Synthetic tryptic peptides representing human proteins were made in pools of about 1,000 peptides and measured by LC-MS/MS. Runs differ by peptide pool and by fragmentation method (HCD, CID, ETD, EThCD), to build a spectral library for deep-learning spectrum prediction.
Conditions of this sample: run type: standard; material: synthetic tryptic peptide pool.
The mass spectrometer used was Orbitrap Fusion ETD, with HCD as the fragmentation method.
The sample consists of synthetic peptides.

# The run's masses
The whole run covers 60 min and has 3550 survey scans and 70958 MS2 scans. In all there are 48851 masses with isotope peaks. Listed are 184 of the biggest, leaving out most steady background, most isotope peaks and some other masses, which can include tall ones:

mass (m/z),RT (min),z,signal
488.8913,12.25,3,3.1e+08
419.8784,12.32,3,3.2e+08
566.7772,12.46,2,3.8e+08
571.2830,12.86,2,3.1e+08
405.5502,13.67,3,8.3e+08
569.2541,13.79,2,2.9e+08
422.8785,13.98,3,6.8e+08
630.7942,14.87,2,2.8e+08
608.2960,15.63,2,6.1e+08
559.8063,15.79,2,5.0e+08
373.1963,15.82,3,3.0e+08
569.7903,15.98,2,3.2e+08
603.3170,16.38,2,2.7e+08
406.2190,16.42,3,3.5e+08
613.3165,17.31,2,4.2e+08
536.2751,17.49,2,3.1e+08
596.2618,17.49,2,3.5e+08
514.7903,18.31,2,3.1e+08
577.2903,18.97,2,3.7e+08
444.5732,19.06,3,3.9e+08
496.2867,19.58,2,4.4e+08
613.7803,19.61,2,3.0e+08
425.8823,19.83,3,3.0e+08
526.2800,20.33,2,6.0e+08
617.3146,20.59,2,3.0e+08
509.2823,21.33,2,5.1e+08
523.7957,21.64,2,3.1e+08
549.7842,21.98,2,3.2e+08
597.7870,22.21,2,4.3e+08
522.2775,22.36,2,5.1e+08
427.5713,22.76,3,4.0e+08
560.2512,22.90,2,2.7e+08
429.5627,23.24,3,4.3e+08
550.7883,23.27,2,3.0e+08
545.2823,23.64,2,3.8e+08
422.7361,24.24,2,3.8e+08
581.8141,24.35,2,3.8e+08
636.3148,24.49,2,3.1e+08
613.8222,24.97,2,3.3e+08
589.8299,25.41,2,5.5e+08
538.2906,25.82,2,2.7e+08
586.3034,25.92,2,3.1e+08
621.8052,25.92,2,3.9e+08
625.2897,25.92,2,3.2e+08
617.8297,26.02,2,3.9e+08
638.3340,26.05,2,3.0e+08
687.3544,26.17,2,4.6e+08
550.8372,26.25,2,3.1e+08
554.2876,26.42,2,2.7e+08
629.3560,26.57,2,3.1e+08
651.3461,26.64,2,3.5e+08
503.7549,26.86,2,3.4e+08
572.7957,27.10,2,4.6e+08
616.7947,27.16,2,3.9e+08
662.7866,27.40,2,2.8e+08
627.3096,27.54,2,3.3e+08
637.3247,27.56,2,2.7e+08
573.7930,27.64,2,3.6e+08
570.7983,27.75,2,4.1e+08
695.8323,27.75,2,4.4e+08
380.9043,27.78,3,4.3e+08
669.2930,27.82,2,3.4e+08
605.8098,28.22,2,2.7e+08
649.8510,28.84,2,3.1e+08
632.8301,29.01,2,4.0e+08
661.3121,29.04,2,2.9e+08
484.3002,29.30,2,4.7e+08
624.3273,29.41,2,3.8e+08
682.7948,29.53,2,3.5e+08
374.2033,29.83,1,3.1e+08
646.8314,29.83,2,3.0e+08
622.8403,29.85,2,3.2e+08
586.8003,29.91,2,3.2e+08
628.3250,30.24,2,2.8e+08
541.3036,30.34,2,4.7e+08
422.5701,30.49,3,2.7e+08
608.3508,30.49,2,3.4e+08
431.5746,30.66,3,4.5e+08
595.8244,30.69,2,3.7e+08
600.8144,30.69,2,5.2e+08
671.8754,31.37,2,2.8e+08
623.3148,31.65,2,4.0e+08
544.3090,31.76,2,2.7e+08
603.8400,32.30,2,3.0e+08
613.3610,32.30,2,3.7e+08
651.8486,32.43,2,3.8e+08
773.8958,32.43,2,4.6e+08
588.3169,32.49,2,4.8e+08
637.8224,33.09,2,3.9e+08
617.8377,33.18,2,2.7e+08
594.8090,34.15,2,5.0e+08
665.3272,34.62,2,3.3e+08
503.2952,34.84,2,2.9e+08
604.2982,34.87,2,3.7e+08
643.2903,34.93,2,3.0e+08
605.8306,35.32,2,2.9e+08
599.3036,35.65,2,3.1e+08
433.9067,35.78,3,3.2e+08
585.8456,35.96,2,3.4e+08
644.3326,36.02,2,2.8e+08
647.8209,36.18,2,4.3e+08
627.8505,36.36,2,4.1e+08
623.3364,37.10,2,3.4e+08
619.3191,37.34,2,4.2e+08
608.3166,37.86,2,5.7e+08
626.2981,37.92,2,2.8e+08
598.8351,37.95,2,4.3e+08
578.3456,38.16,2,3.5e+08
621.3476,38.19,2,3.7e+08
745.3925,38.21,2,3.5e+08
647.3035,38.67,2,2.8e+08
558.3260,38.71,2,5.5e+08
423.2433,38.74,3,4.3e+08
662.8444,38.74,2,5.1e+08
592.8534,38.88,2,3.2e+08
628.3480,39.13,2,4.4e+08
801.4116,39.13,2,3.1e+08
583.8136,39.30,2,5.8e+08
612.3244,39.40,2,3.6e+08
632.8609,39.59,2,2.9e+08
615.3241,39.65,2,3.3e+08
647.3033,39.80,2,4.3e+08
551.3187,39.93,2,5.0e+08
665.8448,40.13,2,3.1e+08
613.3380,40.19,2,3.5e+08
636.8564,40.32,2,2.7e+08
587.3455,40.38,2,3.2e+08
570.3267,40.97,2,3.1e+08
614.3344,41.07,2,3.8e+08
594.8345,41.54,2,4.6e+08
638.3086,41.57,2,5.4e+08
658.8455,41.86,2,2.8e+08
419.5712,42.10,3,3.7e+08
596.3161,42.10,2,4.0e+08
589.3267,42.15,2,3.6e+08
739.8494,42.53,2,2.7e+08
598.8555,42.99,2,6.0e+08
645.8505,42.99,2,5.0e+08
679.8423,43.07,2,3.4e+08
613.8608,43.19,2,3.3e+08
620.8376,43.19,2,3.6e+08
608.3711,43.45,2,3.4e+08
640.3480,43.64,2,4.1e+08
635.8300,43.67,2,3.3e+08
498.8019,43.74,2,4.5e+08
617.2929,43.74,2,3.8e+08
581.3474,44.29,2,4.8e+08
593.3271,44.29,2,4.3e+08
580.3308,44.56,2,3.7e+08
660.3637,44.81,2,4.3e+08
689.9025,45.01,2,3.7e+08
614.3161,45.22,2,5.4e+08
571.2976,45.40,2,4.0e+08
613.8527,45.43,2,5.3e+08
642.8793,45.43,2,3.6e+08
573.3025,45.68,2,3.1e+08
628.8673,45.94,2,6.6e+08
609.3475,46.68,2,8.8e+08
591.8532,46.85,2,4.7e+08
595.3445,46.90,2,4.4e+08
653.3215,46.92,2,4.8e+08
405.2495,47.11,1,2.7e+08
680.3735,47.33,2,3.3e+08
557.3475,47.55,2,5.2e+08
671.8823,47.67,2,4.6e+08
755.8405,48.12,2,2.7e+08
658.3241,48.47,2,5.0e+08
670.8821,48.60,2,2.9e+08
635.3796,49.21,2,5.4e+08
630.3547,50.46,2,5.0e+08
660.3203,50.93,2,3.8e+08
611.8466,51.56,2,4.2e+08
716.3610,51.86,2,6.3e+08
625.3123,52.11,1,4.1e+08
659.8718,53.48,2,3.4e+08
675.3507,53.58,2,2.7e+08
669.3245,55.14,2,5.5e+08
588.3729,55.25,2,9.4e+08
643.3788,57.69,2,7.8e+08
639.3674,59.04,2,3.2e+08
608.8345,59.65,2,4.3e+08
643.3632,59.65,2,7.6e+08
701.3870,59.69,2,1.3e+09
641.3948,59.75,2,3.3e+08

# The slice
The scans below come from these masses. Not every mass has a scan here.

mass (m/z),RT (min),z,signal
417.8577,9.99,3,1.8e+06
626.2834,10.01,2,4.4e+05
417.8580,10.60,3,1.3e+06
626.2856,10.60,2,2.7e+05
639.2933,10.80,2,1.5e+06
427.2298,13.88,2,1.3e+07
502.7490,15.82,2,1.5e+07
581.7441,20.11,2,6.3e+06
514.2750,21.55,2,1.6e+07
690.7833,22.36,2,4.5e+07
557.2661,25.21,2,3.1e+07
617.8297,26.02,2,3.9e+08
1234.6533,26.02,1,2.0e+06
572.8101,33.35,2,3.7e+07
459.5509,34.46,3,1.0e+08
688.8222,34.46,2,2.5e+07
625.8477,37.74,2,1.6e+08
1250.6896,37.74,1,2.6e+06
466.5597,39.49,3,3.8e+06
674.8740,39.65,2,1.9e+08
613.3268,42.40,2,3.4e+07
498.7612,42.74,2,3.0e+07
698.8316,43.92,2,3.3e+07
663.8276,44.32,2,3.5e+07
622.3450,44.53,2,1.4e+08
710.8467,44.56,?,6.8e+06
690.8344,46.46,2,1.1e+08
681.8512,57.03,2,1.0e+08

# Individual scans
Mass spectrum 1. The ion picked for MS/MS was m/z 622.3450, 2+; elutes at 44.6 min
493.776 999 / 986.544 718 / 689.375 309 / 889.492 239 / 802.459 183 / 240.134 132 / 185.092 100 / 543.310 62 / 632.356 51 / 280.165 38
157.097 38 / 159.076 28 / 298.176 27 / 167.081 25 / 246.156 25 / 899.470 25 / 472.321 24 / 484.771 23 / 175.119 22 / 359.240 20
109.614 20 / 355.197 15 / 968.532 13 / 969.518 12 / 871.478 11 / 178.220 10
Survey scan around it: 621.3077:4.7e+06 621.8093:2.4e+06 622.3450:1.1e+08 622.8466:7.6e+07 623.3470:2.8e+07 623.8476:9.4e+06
Best hit: ASVPSIGC[+57.0215]LLAR
Chance of being right: 99%
Other contenders: none close
What each peak is: y9++ 493.78 | y9 986.54 | y6 689.38 | y8 889.49 | y7 802.46 | b3-H2O 240.13 | internal PS 185.09 | y10++ 543.31 | y5 632.36 | internal PSI-H2O 280.17 | internal PS-CO 157.10 | b2 159.08 | internal PSI 298.18 | internal PS-H2O 167.08 | y2 246.16 | y4 472.32 | y9-H2O++ 484.77 | y1 175.12 | y3 359.24 | b4 355.20 | y9-H2O 968.53 | y9-NH3 969.52 | y8-H2O 871.48

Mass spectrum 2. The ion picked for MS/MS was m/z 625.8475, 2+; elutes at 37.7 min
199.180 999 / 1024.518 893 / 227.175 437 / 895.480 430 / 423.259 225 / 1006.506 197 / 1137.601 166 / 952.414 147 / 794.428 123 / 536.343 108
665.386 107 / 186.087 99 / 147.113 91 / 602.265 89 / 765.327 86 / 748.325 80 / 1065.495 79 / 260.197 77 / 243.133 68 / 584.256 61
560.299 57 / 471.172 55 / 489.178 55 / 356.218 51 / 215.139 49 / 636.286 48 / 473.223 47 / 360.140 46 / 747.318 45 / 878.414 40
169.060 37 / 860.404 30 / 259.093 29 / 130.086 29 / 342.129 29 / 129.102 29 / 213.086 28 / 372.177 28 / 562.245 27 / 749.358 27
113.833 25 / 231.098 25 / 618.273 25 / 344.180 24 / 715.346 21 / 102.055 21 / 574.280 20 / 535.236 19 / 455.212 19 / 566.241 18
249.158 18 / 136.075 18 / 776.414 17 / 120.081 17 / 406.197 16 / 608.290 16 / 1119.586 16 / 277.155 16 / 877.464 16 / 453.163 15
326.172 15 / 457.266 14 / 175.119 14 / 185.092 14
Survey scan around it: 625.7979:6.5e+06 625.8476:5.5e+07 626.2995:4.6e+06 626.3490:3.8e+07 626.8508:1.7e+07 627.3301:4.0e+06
Best hit: LLETEEIYIK
Chance of being right: 99%
Other contenders: none close
What each peak is: a2 199.18 | y8 1024.52 | b2 227.18 | y7 895.48 | y3 423.26 | y8-H2O 1006.51 | y9 1137.60 | y6 794.43 | y4 536.34 | y5 665.39 | y1 147.11 | y2 260.20 | internal LE 243.13 | y9-H2O++ 560.30 | internal ETEE 489.18 | b3 356.22 | internal LE-CO 215.14 | internal LETE 473.22 | internal ETE 360.14 | internal EE 259.09 | y1-NH3 130.09 | internal ETE-H2O 342.13 | y1-H2O 129.10 | internal ET-H2O 213.09 | internal EEI 372.18 | internal ET 231.10 | internal LET 344.18 | b6 715.35 | immonium E 102.06 | internal EEIY 535.24 | internal IY-CO 249.16 | immonium Y 136.08 | y6-H2O 776.41 | internal EIY 406.20 | y9-H2O 1119.59 | internal IY 277.16 | y7-H2O 877.46 | internal LET-H2O 326.17 | b4 457.27

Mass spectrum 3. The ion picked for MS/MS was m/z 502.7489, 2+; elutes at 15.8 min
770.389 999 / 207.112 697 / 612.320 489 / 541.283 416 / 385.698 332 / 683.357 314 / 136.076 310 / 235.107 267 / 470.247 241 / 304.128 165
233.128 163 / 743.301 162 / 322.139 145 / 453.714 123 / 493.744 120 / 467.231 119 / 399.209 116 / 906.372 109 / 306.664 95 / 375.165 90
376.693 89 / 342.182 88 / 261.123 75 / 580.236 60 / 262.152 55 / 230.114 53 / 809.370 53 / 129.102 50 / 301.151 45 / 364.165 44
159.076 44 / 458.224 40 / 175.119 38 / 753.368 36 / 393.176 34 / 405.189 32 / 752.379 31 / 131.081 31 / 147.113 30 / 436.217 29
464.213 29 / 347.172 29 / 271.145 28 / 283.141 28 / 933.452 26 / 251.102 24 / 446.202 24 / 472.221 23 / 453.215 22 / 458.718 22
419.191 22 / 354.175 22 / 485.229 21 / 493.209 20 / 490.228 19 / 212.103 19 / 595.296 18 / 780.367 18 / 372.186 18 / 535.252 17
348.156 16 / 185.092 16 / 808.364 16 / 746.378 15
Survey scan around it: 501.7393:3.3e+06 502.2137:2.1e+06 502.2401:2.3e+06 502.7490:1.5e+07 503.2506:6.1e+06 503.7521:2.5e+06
Best hit: AYSAAAAHSR
Chance of being right: 99%
Other contenders: none close
What each peak is: y8 770.39 | a2 207.11 | y6 612.32 | y5 541.28 | y8++ 385.70 | y7 683.36 | immonium Y 136.08 | b2 235.11 | y4 470.25 | b3-H2O 304.13 | b3 322.14 | p-H2O++ 493.74 | y9++ 467.23 | y3 399.21 | y6++ 306.66 | b4-H2O 375.17 | y8-H2O++ 376.69 | y7++ 342.18 | y2 262.15 | internal SAA 230.11 | internal SAAA 301.15 | internal SA 159.08 | y9-H2O++ 458.22 | y1 175.12 | y8-NH3 753.37 | b4 393.18 | y8-H2O 752.38 | internal SA-CO 131.08 | a5 436.22 | b5 464.21 | y5++ 271.15 | y9 933.45 | internal YS 251.10 | b5-H2O 446.20 | y4-NH3 453.22 | y9-NH3++ 458.72 | internal SAA-H2O 212.10 | y6-NH3 595.30 | b6 535.25

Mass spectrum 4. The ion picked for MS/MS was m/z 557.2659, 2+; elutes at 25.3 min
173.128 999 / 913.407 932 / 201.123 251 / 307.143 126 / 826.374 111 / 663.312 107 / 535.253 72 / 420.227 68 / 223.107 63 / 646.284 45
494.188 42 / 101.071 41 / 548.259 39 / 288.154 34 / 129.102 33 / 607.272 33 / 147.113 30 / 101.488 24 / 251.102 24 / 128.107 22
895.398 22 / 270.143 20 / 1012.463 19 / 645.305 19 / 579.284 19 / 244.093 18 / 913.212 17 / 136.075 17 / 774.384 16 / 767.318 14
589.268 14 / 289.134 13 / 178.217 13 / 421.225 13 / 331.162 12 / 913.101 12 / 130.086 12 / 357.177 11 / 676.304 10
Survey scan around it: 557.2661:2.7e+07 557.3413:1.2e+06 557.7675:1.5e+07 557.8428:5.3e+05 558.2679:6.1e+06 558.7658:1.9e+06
Best hit: TVSYQDLC[+57.0215]K
Chance of being right: 99%
Other contenders: none close
What each peak is: a2 173.13 | y7 913.41 | b2 201.12 | y2 307.14 | y6 826.37 | y5 663.31 | y4 535.25 | y3 420.23 | internal SY-CO 223.11 | y5-NH3 646.28 | internal SYQD 494.19 | immonium Q 101.07 | p-H2O++ 548.26 | b3 288.15 | y1-H2O 129.10 | y1 147.11 | internal SY 251.10 | y7-H2O 895.40 | b3-H2O 270.14 | y5-H2O 645.31 | internal QD 244.09 | immonium Y 136.08 | y2-H2O 289.13 | y3 isotope 421.23 | y1-NH3 130.09 | internal QDL 357.18

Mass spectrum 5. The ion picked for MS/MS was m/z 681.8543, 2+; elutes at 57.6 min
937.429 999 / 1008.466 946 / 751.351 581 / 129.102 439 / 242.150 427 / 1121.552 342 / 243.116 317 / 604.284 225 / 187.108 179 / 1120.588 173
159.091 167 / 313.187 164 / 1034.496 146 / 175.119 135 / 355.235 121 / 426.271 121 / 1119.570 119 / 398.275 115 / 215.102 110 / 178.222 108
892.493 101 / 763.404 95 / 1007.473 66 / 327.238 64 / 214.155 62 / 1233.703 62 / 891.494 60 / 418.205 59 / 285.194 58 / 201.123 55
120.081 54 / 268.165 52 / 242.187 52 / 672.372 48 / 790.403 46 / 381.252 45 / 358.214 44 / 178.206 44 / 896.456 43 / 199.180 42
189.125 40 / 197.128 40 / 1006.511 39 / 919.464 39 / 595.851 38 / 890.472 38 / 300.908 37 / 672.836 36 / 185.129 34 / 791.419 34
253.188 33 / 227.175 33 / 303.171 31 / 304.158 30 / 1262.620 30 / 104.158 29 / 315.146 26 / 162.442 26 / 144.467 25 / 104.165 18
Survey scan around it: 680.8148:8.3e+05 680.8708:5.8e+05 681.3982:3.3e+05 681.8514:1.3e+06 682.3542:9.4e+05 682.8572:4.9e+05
Best hit: AGILAWFWNER
Chance of being right: 99%
Other contenders: none close
What each peak is: y6 937.43 | y7 1008.47 | y5 751.35 | b3 242.15 | y8 1121.55 | y4 604.28 | immonium W 159.09 | y1 175.12 | b4 355.24 | b5 426.27 | a5 398.28 | a4 327.24 | a3 214.16 | y3 418.21 | immonium F 120.08 | internal IL-CO 199.18 | internal LA 185.13 | internal IL 227.18 | y2 304.16

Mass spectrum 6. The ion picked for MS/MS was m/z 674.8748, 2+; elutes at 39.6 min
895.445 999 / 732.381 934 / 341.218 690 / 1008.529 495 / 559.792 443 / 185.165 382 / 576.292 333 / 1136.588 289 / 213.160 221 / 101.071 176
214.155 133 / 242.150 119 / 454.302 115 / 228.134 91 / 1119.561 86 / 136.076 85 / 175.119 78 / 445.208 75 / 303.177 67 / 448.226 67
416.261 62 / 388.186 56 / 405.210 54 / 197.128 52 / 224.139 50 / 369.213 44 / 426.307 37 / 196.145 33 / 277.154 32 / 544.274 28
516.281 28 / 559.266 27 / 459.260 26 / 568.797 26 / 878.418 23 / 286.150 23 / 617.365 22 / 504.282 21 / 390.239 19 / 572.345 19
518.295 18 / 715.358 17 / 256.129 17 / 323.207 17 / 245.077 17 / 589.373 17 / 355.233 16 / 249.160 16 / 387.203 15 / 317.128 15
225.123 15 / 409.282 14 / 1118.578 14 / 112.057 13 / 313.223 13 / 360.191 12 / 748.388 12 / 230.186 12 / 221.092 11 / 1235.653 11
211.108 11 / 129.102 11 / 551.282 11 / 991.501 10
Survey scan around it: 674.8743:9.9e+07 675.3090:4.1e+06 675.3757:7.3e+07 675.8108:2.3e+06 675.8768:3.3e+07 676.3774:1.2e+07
Best hit: LVQLYGVC[+57.0215]IQR
Chance of being right: 99%
Other contenders: none close
What each peak is: y7 895.45 | y6 732.38 | b3 341.22 | y8 1008.53 | a2 185.17 | y4 576.29 | y9 1136.59 | b2 213.16 | immonium Q 101.07 | internal QL-CO 214.16 | internal QL 242.15 | b4 454.30 | internal VQ 228.13 | y9-NH3 1119.56 | immonium Y 136.08 | y1 175.12 | y2 303.18 | y7++ 448.23 | y3 416.26 | internal QLY 405.21 | a4 426.31 | internal LY 277.15 | y4-NH3 559.27 | y9++ 568.80 | y7-NH3 878.42 | y2-NH3 286.15 | b5 617.37 | internal VQLY 504.28 | y6-NH3 715.36 | b3-H2O 323.21 | a5 589.37 | internal LY-CO 249.16 | internal GVC[+57.0215] 317.13 | a3 313.22 | internal YG 221.09 | y10 1235.65 | y8-NH3 991.50

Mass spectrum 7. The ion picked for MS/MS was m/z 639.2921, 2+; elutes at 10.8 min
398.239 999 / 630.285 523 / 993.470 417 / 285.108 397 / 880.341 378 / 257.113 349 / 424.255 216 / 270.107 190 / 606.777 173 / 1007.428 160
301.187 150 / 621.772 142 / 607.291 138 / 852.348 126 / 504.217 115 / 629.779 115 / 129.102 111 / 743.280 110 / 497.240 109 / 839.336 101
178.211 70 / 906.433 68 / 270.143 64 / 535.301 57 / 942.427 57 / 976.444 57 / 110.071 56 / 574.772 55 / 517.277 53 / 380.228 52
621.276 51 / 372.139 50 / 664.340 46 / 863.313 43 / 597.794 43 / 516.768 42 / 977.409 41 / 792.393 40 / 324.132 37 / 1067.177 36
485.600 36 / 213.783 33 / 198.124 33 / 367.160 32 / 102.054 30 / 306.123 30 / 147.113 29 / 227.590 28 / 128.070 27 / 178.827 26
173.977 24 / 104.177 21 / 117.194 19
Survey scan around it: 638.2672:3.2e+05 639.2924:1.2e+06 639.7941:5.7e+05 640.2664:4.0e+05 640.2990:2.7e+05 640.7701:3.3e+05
Best hit: [+26.0157]-EESNQEHPPGK
Chance of being right: 80%
Other contenders: none close
What each peak is: y4 398.24 | p-H2O++ 630.29 | y9 993.47 | b2 285.11 | b7 880.34 | a2 257.11 | y3 301.19 | a7 852.35 | y1-H2O 129.10 | b6 743.28 | y9++ 497.24 | y8 906.43 | y5 535.30 | y9-NH3 976.44 | immonium H 110.07 | y4-H2O 380.23 | b3 372.14 | y6 664.34 | b7-NH3 863.31 | b8 977.41 | y7 792.39 | immonium E 102.05 | y1 147.11 | a1 128.07

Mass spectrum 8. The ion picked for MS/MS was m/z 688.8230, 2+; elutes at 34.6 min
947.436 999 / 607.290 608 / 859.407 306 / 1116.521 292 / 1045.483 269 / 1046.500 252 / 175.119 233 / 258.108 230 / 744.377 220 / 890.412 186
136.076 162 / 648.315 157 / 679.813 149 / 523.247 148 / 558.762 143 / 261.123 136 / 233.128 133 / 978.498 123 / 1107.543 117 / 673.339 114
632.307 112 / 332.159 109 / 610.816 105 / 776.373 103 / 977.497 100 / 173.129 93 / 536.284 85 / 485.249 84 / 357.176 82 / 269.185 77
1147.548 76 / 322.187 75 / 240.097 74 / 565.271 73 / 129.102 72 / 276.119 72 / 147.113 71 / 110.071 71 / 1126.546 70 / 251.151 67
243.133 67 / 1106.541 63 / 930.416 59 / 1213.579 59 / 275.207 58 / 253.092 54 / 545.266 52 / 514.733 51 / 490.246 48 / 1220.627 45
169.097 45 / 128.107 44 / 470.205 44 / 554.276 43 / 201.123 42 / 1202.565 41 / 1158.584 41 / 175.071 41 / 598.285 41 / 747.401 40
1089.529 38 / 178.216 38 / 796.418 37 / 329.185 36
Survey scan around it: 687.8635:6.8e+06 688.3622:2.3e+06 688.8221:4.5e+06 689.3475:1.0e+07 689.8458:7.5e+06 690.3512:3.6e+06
Best hit: YPAWDAHFVDR
Chance of being right: 99%
Other contenders: none close
What each peak is: y10++ 607.29 | y7 859.41 | y9 1116.52 | y8 1045.48 | y8 isotope 1046.50 | y1 175.12 | y6 744.38 | immonium Y 136.08 | p-H2O++ 679.81 | y8++ 523.25 | y9++ 558.76 | b2 261.12 | a2 233.13 | y5 673.34 | b3 332.16 | y4 536.28 | immonium H 110.07 | y10 1213.58 | y8-NH3++ 514.73 | internal PA 169.10 | internal PAWD 470.21 | y10-H2O++ 598.29

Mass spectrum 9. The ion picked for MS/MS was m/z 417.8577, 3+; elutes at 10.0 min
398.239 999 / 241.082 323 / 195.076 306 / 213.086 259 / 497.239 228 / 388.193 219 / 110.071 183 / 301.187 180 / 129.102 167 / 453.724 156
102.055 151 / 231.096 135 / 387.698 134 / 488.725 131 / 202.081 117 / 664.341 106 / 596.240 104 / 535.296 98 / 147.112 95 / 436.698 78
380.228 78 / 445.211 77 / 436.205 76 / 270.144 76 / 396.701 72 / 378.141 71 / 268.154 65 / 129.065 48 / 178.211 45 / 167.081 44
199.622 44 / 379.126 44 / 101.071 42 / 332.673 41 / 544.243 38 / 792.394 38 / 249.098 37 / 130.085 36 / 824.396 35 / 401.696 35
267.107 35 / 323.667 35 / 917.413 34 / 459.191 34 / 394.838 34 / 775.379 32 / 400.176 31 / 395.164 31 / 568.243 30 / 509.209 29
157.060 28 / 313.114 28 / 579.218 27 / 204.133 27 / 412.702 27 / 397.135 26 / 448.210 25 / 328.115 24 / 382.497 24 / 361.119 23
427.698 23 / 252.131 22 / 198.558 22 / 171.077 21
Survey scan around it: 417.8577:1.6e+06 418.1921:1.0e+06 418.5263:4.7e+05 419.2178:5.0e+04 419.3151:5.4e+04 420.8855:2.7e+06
Best hit: EESNQEHPPGK
Chance of being right: 99%
Other contenders: none close
What each peak is: y4 398.24 | b2-H2O 241.08 | y9++ 497.24 | y7-NH3++ 388.19 | immonium H 110.07 | y3 301.19 | y1-H2O 129.10 | y8++ 453.72 | a1 102.06 | a2 231.10 | y7-H2O++ 387.70 | y9-NH3++ 488.73 | internal SN 202.08 | y6 664.34 | y5 535.30 | y1 147.11 | y4-H2O 380.23 | y8-NH3++ 445.21 | y7++ 396.70 | y5++ 268.15 | y4++ 199.62 | immonium Q 101.07 | y6++ 332.67 | y7 792.39 | internal EH-H2O 249.10 | y1-NH3 130.09 | internal EH 267.11 | y6-H2O++ 323.67 | y7-NH3 775.38 | internal QEH 395.16 | internal NQEH 509.21 | y2 204.13 | b3-H2O 328.12 | internal PPG 252.13

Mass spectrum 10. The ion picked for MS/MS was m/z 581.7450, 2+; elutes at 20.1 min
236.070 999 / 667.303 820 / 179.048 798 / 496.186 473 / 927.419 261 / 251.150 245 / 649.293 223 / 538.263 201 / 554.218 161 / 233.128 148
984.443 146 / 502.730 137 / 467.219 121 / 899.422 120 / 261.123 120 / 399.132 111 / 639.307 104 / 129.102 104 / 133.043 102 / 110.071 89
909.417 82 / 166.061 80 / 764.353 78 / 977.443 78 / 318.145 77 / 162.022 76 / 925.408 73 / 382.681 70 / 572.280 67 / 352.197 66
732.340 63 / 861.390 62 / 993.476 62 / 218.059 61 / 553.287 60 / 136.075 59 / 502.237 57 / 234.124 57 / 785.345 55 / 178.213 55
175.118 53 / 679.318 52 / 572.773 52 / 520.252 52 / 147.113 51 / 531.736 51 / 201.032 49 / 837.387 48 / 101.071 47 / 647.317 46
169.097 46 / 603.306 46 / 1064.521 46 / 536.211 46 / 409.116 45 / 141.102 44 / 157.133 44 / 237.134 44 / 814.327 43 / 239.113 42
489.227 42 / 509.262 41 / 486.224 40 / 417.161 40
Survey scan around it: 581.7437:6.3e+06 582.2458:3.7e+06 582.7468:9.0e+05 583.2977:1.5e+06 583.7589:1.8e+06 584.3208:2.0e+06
Best hit: IHTDAEPYGC[+57.0215]
Chance of being right: 99%
Other contenders: none close
What each peak is: y2 236.07 | b6 667.30 | y1 179.05 | y4 496.19 | b8 927.42 | b2 251.15 | b6-H2O 649.29 | b5 538.26 | internal PY-CO 233.13 | b9 984.44 | b4 467.22 | a8 899.42 | internal PY 261.12 | y3 399.13 | a6 639.31 | immonium C(cam) 133.04 | immonium H 110.07 | b8-H2O 909.42 | b7 764.35 | internal PYG 318.15 | b7++ 382.68 | b3 352.20 | y2-H2O 218.06 | immonium Y 136.08 | b5-H2O 520.25 | internal HT 239.11 | internal TDAE 417.16

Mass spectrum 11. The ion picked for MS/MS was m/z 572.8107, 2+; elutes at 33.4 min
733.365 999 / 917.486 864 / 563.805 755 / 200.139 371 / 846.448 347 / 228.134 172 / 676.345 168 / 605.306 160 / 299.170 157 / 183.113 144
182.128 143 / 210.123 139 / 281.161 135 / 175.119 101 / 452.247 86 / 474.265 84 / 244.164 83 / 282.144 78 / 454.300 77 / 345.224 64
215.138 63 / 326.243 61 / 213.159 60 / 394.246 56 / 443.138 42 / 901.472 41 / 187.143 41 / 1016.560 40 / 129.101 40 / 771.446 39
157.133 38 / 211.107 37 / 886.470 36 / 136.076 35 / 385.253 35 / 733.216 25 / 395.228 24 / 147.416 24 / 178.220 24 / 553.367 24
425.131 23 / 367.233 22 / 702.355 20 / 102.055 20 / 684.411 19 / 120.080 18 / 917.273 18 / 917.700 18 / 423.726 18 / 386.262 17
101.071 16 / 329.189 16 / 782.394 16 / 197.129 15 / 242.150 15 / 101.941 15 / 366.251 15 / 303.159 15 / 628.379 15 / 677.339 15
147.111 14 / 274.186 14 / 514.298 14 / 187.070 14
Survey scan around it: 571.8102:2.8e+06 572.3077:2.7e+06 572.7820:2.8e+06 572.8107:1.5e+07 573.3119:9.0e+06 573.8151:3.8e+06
Best hit: QVALGAMEAVR
Chance of being right: 99%
Other contenders: none close
What each peak is: y7 733.37 | y9 917.49 | p-H2O++ 563.81 | a2 200.14 | y8 846.45 | b2 228.13 | y6 676.35 | y5 605.31 | b3 299.17 | b2-H2O 210.12 | b3-H2O 281.16 | y1 175.12 | b5-NH3 452.25 | y4 474.27 | b3-NH3 282.14 | y3 345.22 | b4-H2O 394.25 | y10 1016.56 | b2-NH3 211.11 | b4-NH3 395.23 | immonium E 102.06 | y8++ 423.73 | a1 101.07 | b8-H2O 782.39 | internal ALG 242.15 | y5++ 303.16 | y6 isotope 677.34 | y2 274.19

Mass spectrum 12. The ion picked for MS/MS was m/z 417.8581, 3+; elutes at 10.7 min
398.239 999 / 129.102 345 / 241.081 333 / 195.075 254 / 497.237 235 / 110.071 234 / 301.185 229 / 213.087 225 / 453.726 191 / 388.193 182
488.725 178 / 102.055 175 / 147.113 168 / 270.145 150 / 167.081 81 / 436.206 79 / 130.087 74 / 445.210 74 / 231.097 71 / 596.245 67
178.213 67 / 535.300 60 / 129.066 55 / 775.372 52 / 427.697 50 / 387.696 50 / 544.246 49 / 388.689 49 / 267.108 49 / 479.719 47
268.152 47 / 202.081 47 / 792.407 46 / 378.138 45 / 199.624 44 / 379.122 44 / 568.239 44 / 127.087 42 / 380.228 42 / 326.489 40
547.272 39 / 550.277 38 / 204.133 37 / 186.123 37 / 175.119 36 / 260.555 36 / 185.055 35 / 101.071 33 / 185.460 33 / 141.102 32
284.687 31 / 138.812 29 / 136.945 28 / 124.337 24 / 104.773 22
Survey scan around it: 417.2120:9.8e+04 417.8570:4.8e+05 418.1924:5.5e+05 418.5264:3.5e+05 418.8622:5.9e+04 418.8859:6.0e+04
Same precursor as scan 9. Recurring here: scan 9's y3, y4, y4++, y5, y5++, y7, y8++ and y9++.
Best hit: EESNQEHPPGK
Chance of being right: 99%
Other contenders: none close
What each peak is: y4 398.24 | y1-H2O 129.10 | b2-H2O 241.08 | y9++ 497.24 | immonium H 110.07 | y3 301.19 | y8++ 453.73 | y7-NH3++ 388.19 | y9-NH3++ 488.73 | a1 102.06 | y1 147.11 | y1-NH3 130.09 | y8-NH3++ 445.21 | a2 231.10 | y5 535.30 | y7-NH3 775.37 | y7-H2O++ 387.70 | y7-NH3++ isotope 388.69 | internal EH 267.11 | y5++ 268.15 | internal SN 202.08 | y7 792.41 | y4++ 199.62 | y4-H2O 380.23 | y2 204.13 | y2-H2O 186.12 | immonium Q 101.07

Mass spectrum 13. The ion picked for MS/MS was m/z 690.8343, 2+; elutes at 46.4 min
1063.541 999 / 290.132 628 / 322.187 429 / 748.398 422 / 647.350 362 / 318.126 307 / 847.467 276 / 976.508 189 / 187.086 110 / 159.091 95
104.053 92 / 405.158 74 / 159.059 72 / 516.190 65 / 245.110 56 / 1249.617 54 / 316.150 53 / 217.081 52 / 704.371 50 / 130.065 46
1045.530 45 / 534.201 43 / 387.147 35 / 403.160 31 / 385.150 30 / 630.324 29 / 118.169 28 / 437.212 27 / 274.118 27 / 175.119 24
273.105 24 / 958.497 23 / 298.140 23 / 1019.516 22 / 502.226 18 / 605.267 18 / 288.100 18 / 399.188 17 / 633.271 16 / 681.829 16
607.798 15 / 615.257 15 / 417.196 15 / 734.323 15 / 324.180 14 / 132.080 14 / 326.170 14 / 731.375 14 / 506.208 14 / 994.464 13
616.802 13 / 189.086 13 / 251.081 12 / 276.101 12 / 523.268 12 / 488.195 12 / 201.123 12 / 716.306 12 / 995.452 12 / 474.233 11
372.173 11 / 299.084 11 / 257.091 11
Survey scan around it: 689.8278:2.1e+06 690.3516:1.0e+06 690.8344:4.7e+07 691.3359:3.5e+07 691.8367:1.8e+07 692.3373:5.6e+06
Best hit: MWSEVTPLDFR
Chance of being right: 99%
Other contenders: none close
What each peak is: y9 1063.54 | a2 290.13 | y2 322.19 | y6 748.40 | y5 647.35 | b2 318.13 | y7 847.47 | y8 976.51 | immonium W 159.09 | immonium M 104.05 | b3 405.16 | b4-H2O 516.19 | y10 1249.62 | internal SEV 316.15 | internal SE 217.08 | y9-H2O 1045.53 | b4 534.20 | b3-H2O 387.15 | internal WSE 403.16 | internal WSE-H2O 385.15 | y5-NH3 630.32 | y3 437.21 | internal WS 274.12 | y1 175.12 | y8-H2O 958.50 | internal SEV-H2O 298.14 | internal WSEV 502.23 | a5 605.27 | b5 633.27 | p-H2O++ 681.83 | b5-H2O 615.26 | internal SEVT 417.20 | b6 734.32 | y5++ 324.18 | internal PLD 326.17 | y6-NH3 731.38 | a4 506.21 | y10-NH3++ 616.80 | internal SE-CO 189.09 | y9-H2O++ 523.27 | internal VT 201.12 | b6-H2O 716.31

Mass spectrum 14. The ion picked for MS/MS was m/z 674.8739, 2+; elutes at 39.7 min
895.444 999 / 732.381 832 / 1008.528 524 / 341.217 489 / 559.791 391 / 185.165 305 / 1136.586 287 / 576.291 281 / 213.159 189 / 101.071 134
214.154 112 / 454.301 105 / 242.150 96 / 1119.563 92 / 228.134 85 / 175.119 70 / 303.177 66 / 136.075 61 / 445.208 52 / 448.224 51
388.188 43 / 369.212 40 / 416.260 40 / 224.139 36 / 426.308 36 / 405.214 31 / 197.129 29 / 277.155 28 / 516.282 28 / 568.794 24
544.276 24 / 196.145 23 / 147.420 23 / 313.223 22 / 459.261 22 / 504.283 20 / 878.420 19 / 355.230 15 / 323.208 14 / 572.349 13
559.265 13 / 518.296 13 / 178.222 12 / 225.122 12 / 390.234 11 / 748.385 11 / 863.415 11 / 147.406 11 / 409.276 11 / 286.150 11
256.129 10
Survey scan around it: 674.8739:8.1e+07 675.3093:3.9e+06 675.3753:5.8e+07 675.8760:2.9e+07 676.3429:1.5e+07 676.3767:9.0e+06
Same precursor as scan 6 and at about the same time. The peaks in common include that scan's y3, y4, y6, y7, y7++, y8, y9 and y9++.
Best hit: LVQLYGVC[+57.0215]IQR
Chance of being right: 99%
Other contenders: none close
What each peak is: y7 895.44 | y6 732.38 | y8 1008.53 | b3 341.22 | a2 185.17 | y9 1136.59 | y4 576.29 | b2 213.16 | immonium Q 101.07 | internal QL-CO 214.15 | b4 454.30 | internal QL 242.15 | y9-NH3 1119.56 | internal VQ 228.13 | y1 175.12 | y2 303.18 | immonium Y 136.08 | y7++ 448.22 | y3 416.26 | a4 426.31 | internal QLY 405.21 | internal LY 277.16 | y9++ 568.79 | a3 313.22 | internal VQLY 504.28 | y7-NH3 878.42 | b3-H2O 323.21 | y4-NH3 559.27 | y2-NH3 286.15

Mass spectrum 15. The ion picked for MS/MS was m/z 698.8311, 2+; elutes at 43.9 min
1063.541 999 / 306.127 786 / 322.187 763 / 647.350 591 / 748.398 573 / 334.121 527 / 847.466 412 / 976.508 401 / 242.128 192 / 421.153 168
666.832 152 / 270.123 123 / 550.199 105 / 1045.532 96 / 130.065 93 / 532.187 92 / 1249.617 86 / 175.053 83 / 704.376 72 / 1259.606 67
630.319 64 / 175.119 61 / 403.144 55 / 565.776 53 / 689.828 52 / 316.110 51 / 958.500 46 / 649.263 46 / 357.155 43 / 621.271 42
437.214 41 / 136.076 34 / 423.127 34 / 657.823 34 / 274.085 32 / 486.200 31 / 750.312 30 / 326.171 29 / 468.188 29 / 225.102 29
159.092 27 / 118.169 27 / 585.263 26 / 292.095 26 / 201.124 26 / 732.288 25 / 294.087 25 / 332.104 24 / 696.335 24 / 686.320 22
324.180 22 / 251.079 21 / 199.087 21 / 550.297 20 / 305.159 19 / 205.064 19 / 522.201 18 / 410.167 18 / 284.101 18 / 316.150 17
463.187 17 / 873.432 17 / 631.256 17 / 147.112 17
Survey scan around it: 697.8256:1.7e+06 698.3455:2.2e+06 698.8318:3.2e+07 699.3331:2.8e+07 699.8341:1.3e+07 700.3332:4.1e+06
Compared with scan 13, this peptide measures about 15.99 Da heavier. Recurring here: that scan's y3, y5, y5++, y6, y7, y8, y9 and y10. Shifted by that mass: that scan's b2 to 334.12, b3 to 421.15, b4 to 550.20, b5 to 649.26, b6 to 750.31.
Best hit: M[+15.9949]WSEVTPLDFR
Chance of being right: 99%
Other contenders: none close
What each peak is: y9 1063.54 | a2 306.13 | y2 322.19 | y5 647.35 | y6 748.40 | b2 334.12 | y7 847.47 | y8 976.51 | b3 421.15 | p-CH4SO++ 666.83 | b2-CH4SO 270.12 | b4 550.20 | y9-H2O 1045.53 | b4-H2O 532.19 | y10 1249.62 | y5-NH3 630.32 | y1 175.12 | b3-H2O 403.14 | p-H2O++ 689.83 | b2-H2O 316.11 | y8-H2O 958.50 | b5 649.26 | b3-CH4SO 357.16 | a5 621.27 | y3 437.21 | b4-CH4SO 486.20 | b6 750.31 | internal PLD 326.17 | immonium W 159.09 | b5-CH4SO 585.26 | internal VT 201.12 | b6-CH4SO 686.32 | y5++ 324.18 | y4 550.30 | y2-NH3 305.16 | a4 522.20 | internal SEV 316.15 | b5-H2O 631.26

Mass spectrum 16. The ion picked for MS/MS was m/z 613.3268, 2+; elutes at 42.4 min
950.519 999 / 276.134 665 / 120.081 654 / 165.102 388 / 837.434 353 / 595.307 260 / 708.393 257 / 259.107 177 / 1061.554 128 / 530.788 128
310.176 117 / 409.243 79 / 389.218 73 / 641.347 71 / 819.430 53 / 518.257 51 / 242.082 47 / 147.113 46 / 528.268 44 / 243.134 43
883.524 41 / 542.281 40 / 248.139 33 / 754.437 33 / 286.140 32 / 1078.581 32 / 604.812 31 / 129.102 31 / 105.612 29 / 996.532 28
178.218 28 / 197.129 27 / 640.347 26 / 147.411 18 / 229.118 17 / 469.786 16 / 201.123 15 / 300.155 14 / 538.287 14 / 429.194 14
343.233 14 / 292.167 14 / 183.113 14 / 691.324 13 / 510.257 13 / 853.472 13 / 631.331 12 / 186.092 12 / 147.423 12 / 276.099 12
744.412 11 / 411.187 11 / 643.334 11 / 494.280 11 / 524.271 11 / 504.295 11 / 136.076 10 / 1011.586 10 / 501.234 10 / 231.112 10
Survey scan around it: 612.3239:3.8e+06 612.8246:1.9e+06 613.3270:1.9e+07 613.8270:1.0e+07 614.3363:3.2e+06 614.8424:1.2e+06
Best hit: FQLEIGEVYK
Chance of being right: 99%
Other contenders: none close
What each peak is: y8 950.52 | b2 276.13 | immonium F 120.08 | y7 837.43 | y5 595.31 | y6 708.39 | b2-NH3 259.11 | y9-H2O++ 530.79 | y2 310.18 | y3 409.24 | b3 389.22 | y7-H2O 819.43 | b4 518.26 | y1 147.11 | internal LE 243.13 | a2 248.14 | internal GEV 286.14 | y9 1078.58 | p-NH3++ 604.81 | y1-H2O 129.10 | internal EV 229.12 | internal EV-CO 201.12 | internal EIG 300.16 | y4 538.29 | internal EIGE 429.19 | y2-H2O 292.17 | immonium Y 136.08 | b4-NH3 501.23

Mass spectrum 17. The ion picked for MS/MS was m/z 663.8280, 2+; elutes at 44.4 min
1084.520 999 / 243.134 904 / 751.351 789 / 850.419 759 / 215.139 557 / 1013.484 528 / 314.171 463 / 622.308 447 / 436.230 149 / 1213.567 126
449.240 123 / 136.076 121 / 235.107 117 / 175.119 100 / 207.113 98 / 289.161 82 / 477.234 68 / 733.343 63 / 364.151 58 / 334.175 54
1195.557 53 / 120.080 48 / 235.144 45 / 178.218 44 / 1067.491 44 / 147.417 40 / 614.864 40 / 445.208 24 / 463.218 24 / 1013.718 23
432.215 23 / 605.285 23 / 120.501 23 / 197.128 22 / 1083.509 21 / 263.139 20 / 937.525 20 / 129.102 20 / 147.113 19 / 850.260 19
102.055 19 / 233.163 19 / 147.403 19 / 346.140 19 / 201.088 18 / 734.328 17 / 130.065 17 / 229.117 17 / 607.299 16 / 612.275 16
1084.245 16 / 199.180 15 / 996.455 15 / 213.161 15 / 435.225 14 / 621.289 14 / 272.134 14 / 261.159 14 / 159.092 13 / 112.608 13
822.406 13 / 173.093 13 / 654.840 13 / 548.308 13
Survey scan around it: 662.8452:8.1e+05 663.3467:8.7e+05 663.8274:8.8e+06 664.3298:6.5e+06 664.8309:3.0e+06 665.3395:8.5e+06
Best hit: LEAYVEWFNR
Chance of being right: 99%
Other contenders: none close
What each peak is: y8 1084.52 | b2 243.13 | y5 751.35 | y6 850.42 | a2 215.14 | y7 1013.48 | b3 314.17 | y4 622.31 | y3 436.23 | y9 1213.57 | a4 449.24 | immonium Y 136.08 | internal AY 235.11 | y1 175.12 | internal AY-CO 207.11 | y2 289.16 | b4 477.23 | y5-H2O 733.34 | internal EAY 364.15 | internal AYV 334.18 | y9-H2O 1195.56 | immonium F 120.08 | internal YV-CO 235.14 | y8-NH3 1067.49 | internal EAYV 463.22 | y4-NH3 605.29 | internal YV 263.14 | immonium E 102.06 | internal EAY-H2O 346.14 | internal EA 201.09 | y5-NH3 734.33 | internal VE 229.12 | y7-NH3 996.46 | y2-NH3 272.13 | immonium W 159.09 | internal EA-CO 173.09

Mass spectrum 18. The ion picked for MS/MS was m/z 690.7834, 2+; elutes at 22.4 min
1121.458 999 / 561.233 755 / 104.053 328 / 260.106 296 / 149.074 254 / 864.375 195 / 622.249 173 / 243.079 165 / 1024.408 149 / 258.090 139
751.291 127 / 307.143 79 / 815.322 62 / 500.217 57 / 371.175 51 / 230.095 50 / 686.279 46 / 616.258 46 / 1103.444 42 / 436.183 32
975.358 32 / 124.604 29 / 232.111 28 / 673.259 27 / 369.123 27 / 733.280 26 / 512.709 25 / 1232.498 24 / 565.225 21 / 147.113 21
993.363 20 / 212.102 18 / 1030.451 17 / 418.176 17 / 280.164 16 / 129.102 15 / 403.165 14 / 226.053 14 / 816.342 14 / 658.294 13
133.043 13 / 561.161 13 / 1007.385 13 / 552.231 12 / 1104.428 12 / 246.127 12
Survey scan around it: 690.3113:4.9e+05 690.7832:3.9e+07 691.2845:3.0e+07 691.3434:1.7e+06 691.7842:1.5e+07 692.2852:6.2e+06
Best hit: MQPC[+57.0215]LEGEEC[+57.0215]K
Chance of being right: 99%
Other contenders: none close
What each peak is: y9 1121.46 | y9++ 561.23 | immonium M 104.05 | b2 260.11 | y7 864.38 | y5 622.25 | b2-NH3 243.08 | y8 1024.41 | internal PC[+57.0215] 258.09 | y6 751.29 | y2 307.14 | internal PC[+57.0215]LE 500.22 | internal PC[+57.0215]L 371.18 | internal PC[+57.0215]-CO 230.10 | internal PC[+57.0215]LEGE 686.28 | y10-H2O++ 616.26 | y9-H2O 1103.44 | y3 436.18 | a2 232.11 | y6-H2O 733.28 | y8++ 512.71 | y10-NH3 1232.50 | y4 565.23 | y1 147.11 | y3-H2O 418.18 | y1-H2O 129.10 | internal C[+57.0215]LE 403.17 | b7 816.34 | immonium C(cam) 133.04 | y8-NH3 1007.39 | y9-H2O++ 552.23 | y9-NH3 1104.43

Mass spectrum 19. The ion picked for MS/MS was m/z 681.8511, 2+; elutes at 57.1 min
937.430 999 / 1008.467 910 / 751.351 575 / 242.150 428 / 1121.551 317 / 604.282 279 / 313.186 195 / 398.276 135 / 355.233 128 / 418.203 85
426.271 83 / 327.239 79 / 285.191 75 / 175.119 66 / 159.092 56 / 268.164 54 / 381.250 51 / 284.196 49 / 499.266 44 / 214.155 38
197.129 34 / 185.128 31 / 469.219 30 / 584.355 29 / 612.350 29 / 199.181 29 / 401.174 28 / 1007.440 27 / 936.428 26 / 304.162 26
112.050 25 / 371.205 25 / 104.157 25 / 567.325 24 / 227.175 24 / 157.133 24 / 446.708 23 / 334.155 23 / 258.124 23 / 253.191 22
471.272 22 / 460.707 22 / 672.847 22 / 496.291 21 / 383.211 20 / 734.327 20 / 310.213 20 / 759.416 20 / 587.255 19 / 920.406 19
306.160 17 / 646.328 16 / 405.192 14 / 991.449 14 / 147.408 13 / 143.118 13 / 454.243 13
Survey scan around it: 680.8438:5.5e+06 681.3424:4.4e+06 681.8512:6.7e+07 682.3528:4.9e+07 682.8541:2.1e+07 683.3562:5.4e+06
Same precursor as scan 5. The peaks in common include that scan's y1, y2, y3, y4, y5, y6, y7 and y8.
Best hit: AGILAWFWNER
Chance of being right: 99%
Other contenders: none close
What each peak is: y6 937.43 | y7 1008.47 | y5 751.35 | b3 242.15 | y8 1121.55 | y4 604.28 | a5 398.28 | b4 355.23 | y3 418.20 | b5 426.27 | a4 327.24 | y1 175.12 | immonium W 159.09 | internal GIL 284.20 | a3 214.16 | internal LA 185.13 | y6++ 469.22 | a6 584.36 | b6 612.35 | internal IL-CO 199.18 | y3-NH3 401.17 | y2 304.16 | internal LAW 371.21 | internal IL 227.18 | internal LA-CO 157.13 | internal WF 334.16 | internal AW 258.12 | y6-NH3++ 460.71 | p-H2O++ 672.85 | y5-NH3 734.33 | b7 759.42 | y4-NH3 587.26 | y6-NH3 920.41 | internal WF-CO 306.16 | y10++ 646.33 | internal AWF 405.19 | y7-NH3 991.45

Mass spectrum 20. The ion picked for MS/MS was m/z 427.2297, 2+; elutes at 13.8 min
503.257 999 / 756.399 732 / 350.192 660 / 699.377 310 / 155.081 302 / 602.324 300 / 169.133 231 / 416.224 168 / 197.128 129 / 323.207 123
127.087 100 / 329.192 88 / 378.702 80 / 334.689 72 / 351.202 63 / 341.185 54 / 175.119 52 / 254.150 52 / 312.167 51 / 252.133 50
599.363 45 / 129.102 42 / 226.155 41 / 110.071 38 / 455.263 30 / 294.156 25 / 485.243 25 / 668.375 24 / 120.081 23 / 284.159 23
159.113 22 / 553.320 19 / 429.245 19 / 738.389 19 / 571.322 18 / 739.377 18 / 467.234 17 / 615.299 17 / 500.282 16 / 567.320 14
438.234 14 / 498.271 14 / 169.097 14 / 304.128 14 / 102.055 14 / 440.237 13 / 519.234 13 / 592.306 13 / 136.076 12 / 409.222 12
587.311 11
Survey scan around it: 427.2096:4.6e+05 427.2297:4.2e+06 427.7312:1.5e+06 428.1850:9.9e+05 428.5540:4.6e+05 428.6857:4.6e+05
Best hit: PGPVSSPGR
Chance of being right: 99%
Other contenders: none close
What each peak is: y5 503.26 | y8 756.40 | y7++ 350.19 | y7 699.38 | b2 155.08 | y6 602.32 | internal PV-CO 169.13 | y4 416.22 | internal PV 197.13 | a4 323.21 | a2 127.09 | y3 329.19 | y8++ 378.70 | b4 351.20 | y7-H2O++ 341.19 | y1 175.12 | internal GPV 254.15 | y3-NH3 312.17 | b3 252.13 | y5-H2O 485.24 | internal PVS 284.16 | y8-H2O 738.39 | y8-NH3 739.38 | b5 438.23

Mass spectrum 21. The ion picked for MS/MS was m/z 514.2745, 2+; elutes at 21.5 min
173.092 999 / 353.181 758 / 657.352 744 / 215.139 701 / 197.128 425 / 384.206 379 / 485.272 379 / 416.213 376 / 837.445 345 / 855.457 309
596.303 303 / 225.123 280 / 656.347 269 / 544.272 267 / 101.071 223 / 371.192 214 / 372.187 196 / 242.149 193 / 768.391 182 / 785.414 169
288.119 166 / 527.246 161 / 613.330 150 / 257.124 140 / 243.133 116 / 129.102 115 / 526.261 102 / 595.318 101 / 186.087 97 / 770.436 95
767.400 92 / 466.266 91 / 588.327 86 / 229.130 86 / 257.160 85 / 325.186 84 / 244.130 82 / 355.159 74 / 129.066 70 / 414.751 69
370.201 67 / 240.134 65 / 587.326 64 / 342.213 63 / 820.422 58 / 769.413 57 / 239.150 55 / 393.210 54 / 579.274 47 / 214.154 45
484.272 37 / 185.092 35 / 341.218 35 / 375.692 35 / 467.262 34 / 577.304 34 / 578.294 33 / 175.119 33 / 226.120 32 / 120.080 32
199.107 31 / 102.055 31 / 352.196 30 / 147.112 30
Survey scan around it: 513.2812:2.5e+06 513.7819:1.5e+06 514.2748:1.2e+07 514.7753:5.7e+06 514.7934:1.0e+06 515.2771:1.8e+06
Best hit: EIQLQKDPG
Chance of being right: 99%
Other contenders: none close
What each peak is: y2 173.09 | b3-H2O 353.18 | y6 657.35 | a2 215.14 | y7-H2O++ 384.21 | internal LQKD 485.27 | y4 416.21 | b7-H2O 837.45 | b7 855.46 | b2-H2O 225.12 | y5 544.27 | immonium Q 101.07 | b3 371.19 | internal QKD 372.19 | internal IQ 242.15 | y7-NH3 768.39 | y7 785.41 | y3 288.12 | y5-NH3 527.25 | b2 243.13 | y5-H2O 526.26 | y7-H2O 767.40 | b4-H2O 466.27 | internal QK 257.16 | internal KD 244.13 | y7++ 393.21 | internal IQ-CO 214.15 | b4 484.27 | b4-H2O isotope 467.26 | a1 102.06

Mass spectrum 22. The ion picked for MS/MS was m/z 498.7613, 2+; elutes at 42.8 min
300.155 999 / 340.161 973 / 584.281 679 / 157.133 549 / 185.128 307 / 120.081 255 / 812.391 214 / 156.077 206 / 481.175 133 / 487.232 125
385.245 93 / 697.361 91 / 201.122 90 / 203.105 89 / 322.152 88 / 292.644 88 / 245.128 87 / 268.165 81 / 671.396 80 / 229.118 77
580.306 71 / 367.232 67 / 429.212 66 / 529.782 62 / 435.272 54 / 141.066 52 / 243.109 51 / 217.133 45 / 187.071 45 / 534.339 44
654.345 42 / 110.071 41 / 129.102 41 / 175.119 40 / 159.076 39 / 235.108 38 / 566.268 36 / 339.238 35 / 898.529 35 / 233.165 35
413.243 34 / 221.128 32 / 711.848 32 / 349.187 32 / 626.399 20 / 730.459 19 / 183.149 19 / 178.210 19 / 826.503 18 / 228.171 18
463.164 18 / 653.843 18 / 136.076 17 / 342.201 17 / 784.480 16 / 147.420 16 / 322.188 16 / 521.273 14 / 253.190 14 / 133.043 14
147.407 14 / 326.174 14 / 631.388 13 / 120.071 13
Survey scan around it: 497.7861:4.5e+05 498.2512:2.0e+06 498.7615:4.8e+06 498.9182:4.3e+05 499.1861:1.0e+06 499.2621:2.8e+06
Best hit: ALDLPFPSH
Chance of being right: 99%
Other contenders: none close
What each peak is: b3 300.16 | y3 340.16 | y5 584.28 | a2 157.13 | b2 185.13 | immonium F 120.08 | y7 812.39 | y1 156.08 | y4 487.23 | a4 385.25 | y6 697.36 | internal LD-CO 201.12 | y3-H2O 322.15 | y5++ 292.64 | internal PF 245.13 | internal LD 229.12 | internal PFPS 429.21 | y2 243.11 | internal PF-CO 217.13 | immonium H 110.07 | y5-H2O 566.27 | b4 413.24 | y6++ 349.19 | internal LDL 342.20 | internal DLP 326.17

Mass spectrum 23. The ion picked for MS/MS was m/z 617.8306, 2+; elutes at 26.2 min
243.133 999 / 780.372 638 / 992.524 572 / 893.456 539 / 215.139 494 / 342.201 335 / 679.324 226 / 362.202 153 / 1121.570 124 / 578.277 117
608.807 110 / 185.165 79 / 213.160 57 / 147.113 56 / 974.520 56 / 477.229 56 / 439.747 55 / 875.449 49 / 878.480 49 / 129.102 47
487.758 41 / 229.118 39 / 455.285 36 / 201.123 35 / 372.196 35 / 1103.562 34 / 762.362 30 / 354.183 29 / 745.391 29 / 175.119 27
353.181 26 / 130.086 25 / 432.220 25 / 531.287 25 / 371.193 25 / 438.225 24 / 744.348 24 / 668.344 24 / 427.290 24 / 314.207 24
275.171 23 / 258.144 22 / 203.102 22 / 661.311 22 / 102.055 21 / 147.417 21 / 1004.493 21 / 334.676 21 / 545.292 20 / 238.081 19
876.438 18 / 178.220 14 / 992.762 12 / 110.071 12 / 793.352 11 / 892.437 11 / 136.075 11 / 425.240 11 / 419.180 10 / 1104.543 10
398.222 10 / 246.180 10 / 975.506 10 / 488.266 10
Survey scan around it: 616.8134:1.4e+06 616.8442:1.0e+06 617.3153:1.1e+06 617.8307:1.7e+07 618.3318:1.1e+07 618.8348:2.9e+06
Best hit: IEVLTTTDSQK
Chance of being right: 99%
Other contenders: none close
What each peak is: b2 243.13 | y7 780.37 | y9 992.52 | y8 893.46 | a2 215.14 | b3 342.20 | y6 679.32 | y3 362.20 | y10 1121.57 | y5 578.28 | internal VL-CO 185.17 | internal VL 213.16 | y1 147.11 | y9-H2O 974.52 | y4 477.23 | y8-H2O 875.45 | y1-H2O 129.10 | y9-H2O++ 487.76 | internal EV 229.12 | b4 455.29 | internal EV-CO 201.12 | y10-H2O 1103.56 | y7-H2O 762.36 | y1-NH3 130.09 | y8-H2O++ 438.23 | a4 427.29 | a3 314.21 | y2 275.17 | y2-NH3 258.14 | internal TT 203.10 | y6-H2O 661.31 | immonium E 102.06 | y8-H2O isotope 876.44 | internal TTTD 419.18 | y10-NH3 1104.54 | y9-NH3 975.51 | y9-H2O++ isotope 488.27

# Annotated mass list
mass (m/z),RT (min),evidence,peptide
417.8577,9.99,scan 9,EESNQEHPPGK
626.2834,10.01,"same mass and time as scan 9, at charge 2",EESNQEHPPGK
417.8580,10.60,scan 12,EESNQEHPPGK
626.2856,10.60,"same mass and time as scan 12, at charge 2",EESNQEHPPGK
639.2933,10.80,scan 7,[+26.0157]-EESNQEHPPGK (uncertain)
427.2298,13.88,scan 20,PGPVSSPGR
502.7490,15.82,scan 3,AYSAAAAHSR
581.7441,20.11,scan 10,IHTDAEPYGC[+57.0215]
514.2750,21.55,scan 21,EIQLQKDPG
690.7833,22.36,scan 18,MQPC[+57.0215]LEGEEC[+57.0215]K
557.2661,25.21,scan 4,TVSYQDLC[+57.0215]K
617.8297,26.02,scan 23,IEVLTTTDSQK
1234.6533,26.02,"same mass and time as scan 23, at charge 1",IEVLTTTDSQK
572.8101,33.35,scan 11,QVALGAMEAVR
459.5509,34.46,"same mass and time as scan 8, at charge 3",YPAWDAHFVDR
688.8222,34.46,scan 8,YPAWDAHFVDR
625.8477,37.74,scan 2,LLETEEIYIK
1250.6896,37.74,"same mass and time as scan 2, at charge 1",LLETEEIYIK
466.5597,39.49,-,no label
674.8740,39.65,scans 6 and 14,LVQLYGVC[+57.0215]IQR
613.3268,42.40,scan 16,FQLEIGEVYK
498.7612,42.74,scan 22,ALDLPFPSH
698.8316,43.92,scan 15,M[+15.9949]WSEVTPLDFR
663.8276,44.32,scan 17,LEAYVEWFNR
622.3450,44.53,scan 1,ASVPSIGC[+57.0215]LLAR
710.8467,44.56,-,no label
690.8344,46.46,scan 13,MWSEVTPLDFR
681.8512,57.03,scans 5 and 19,AGILAWFWNER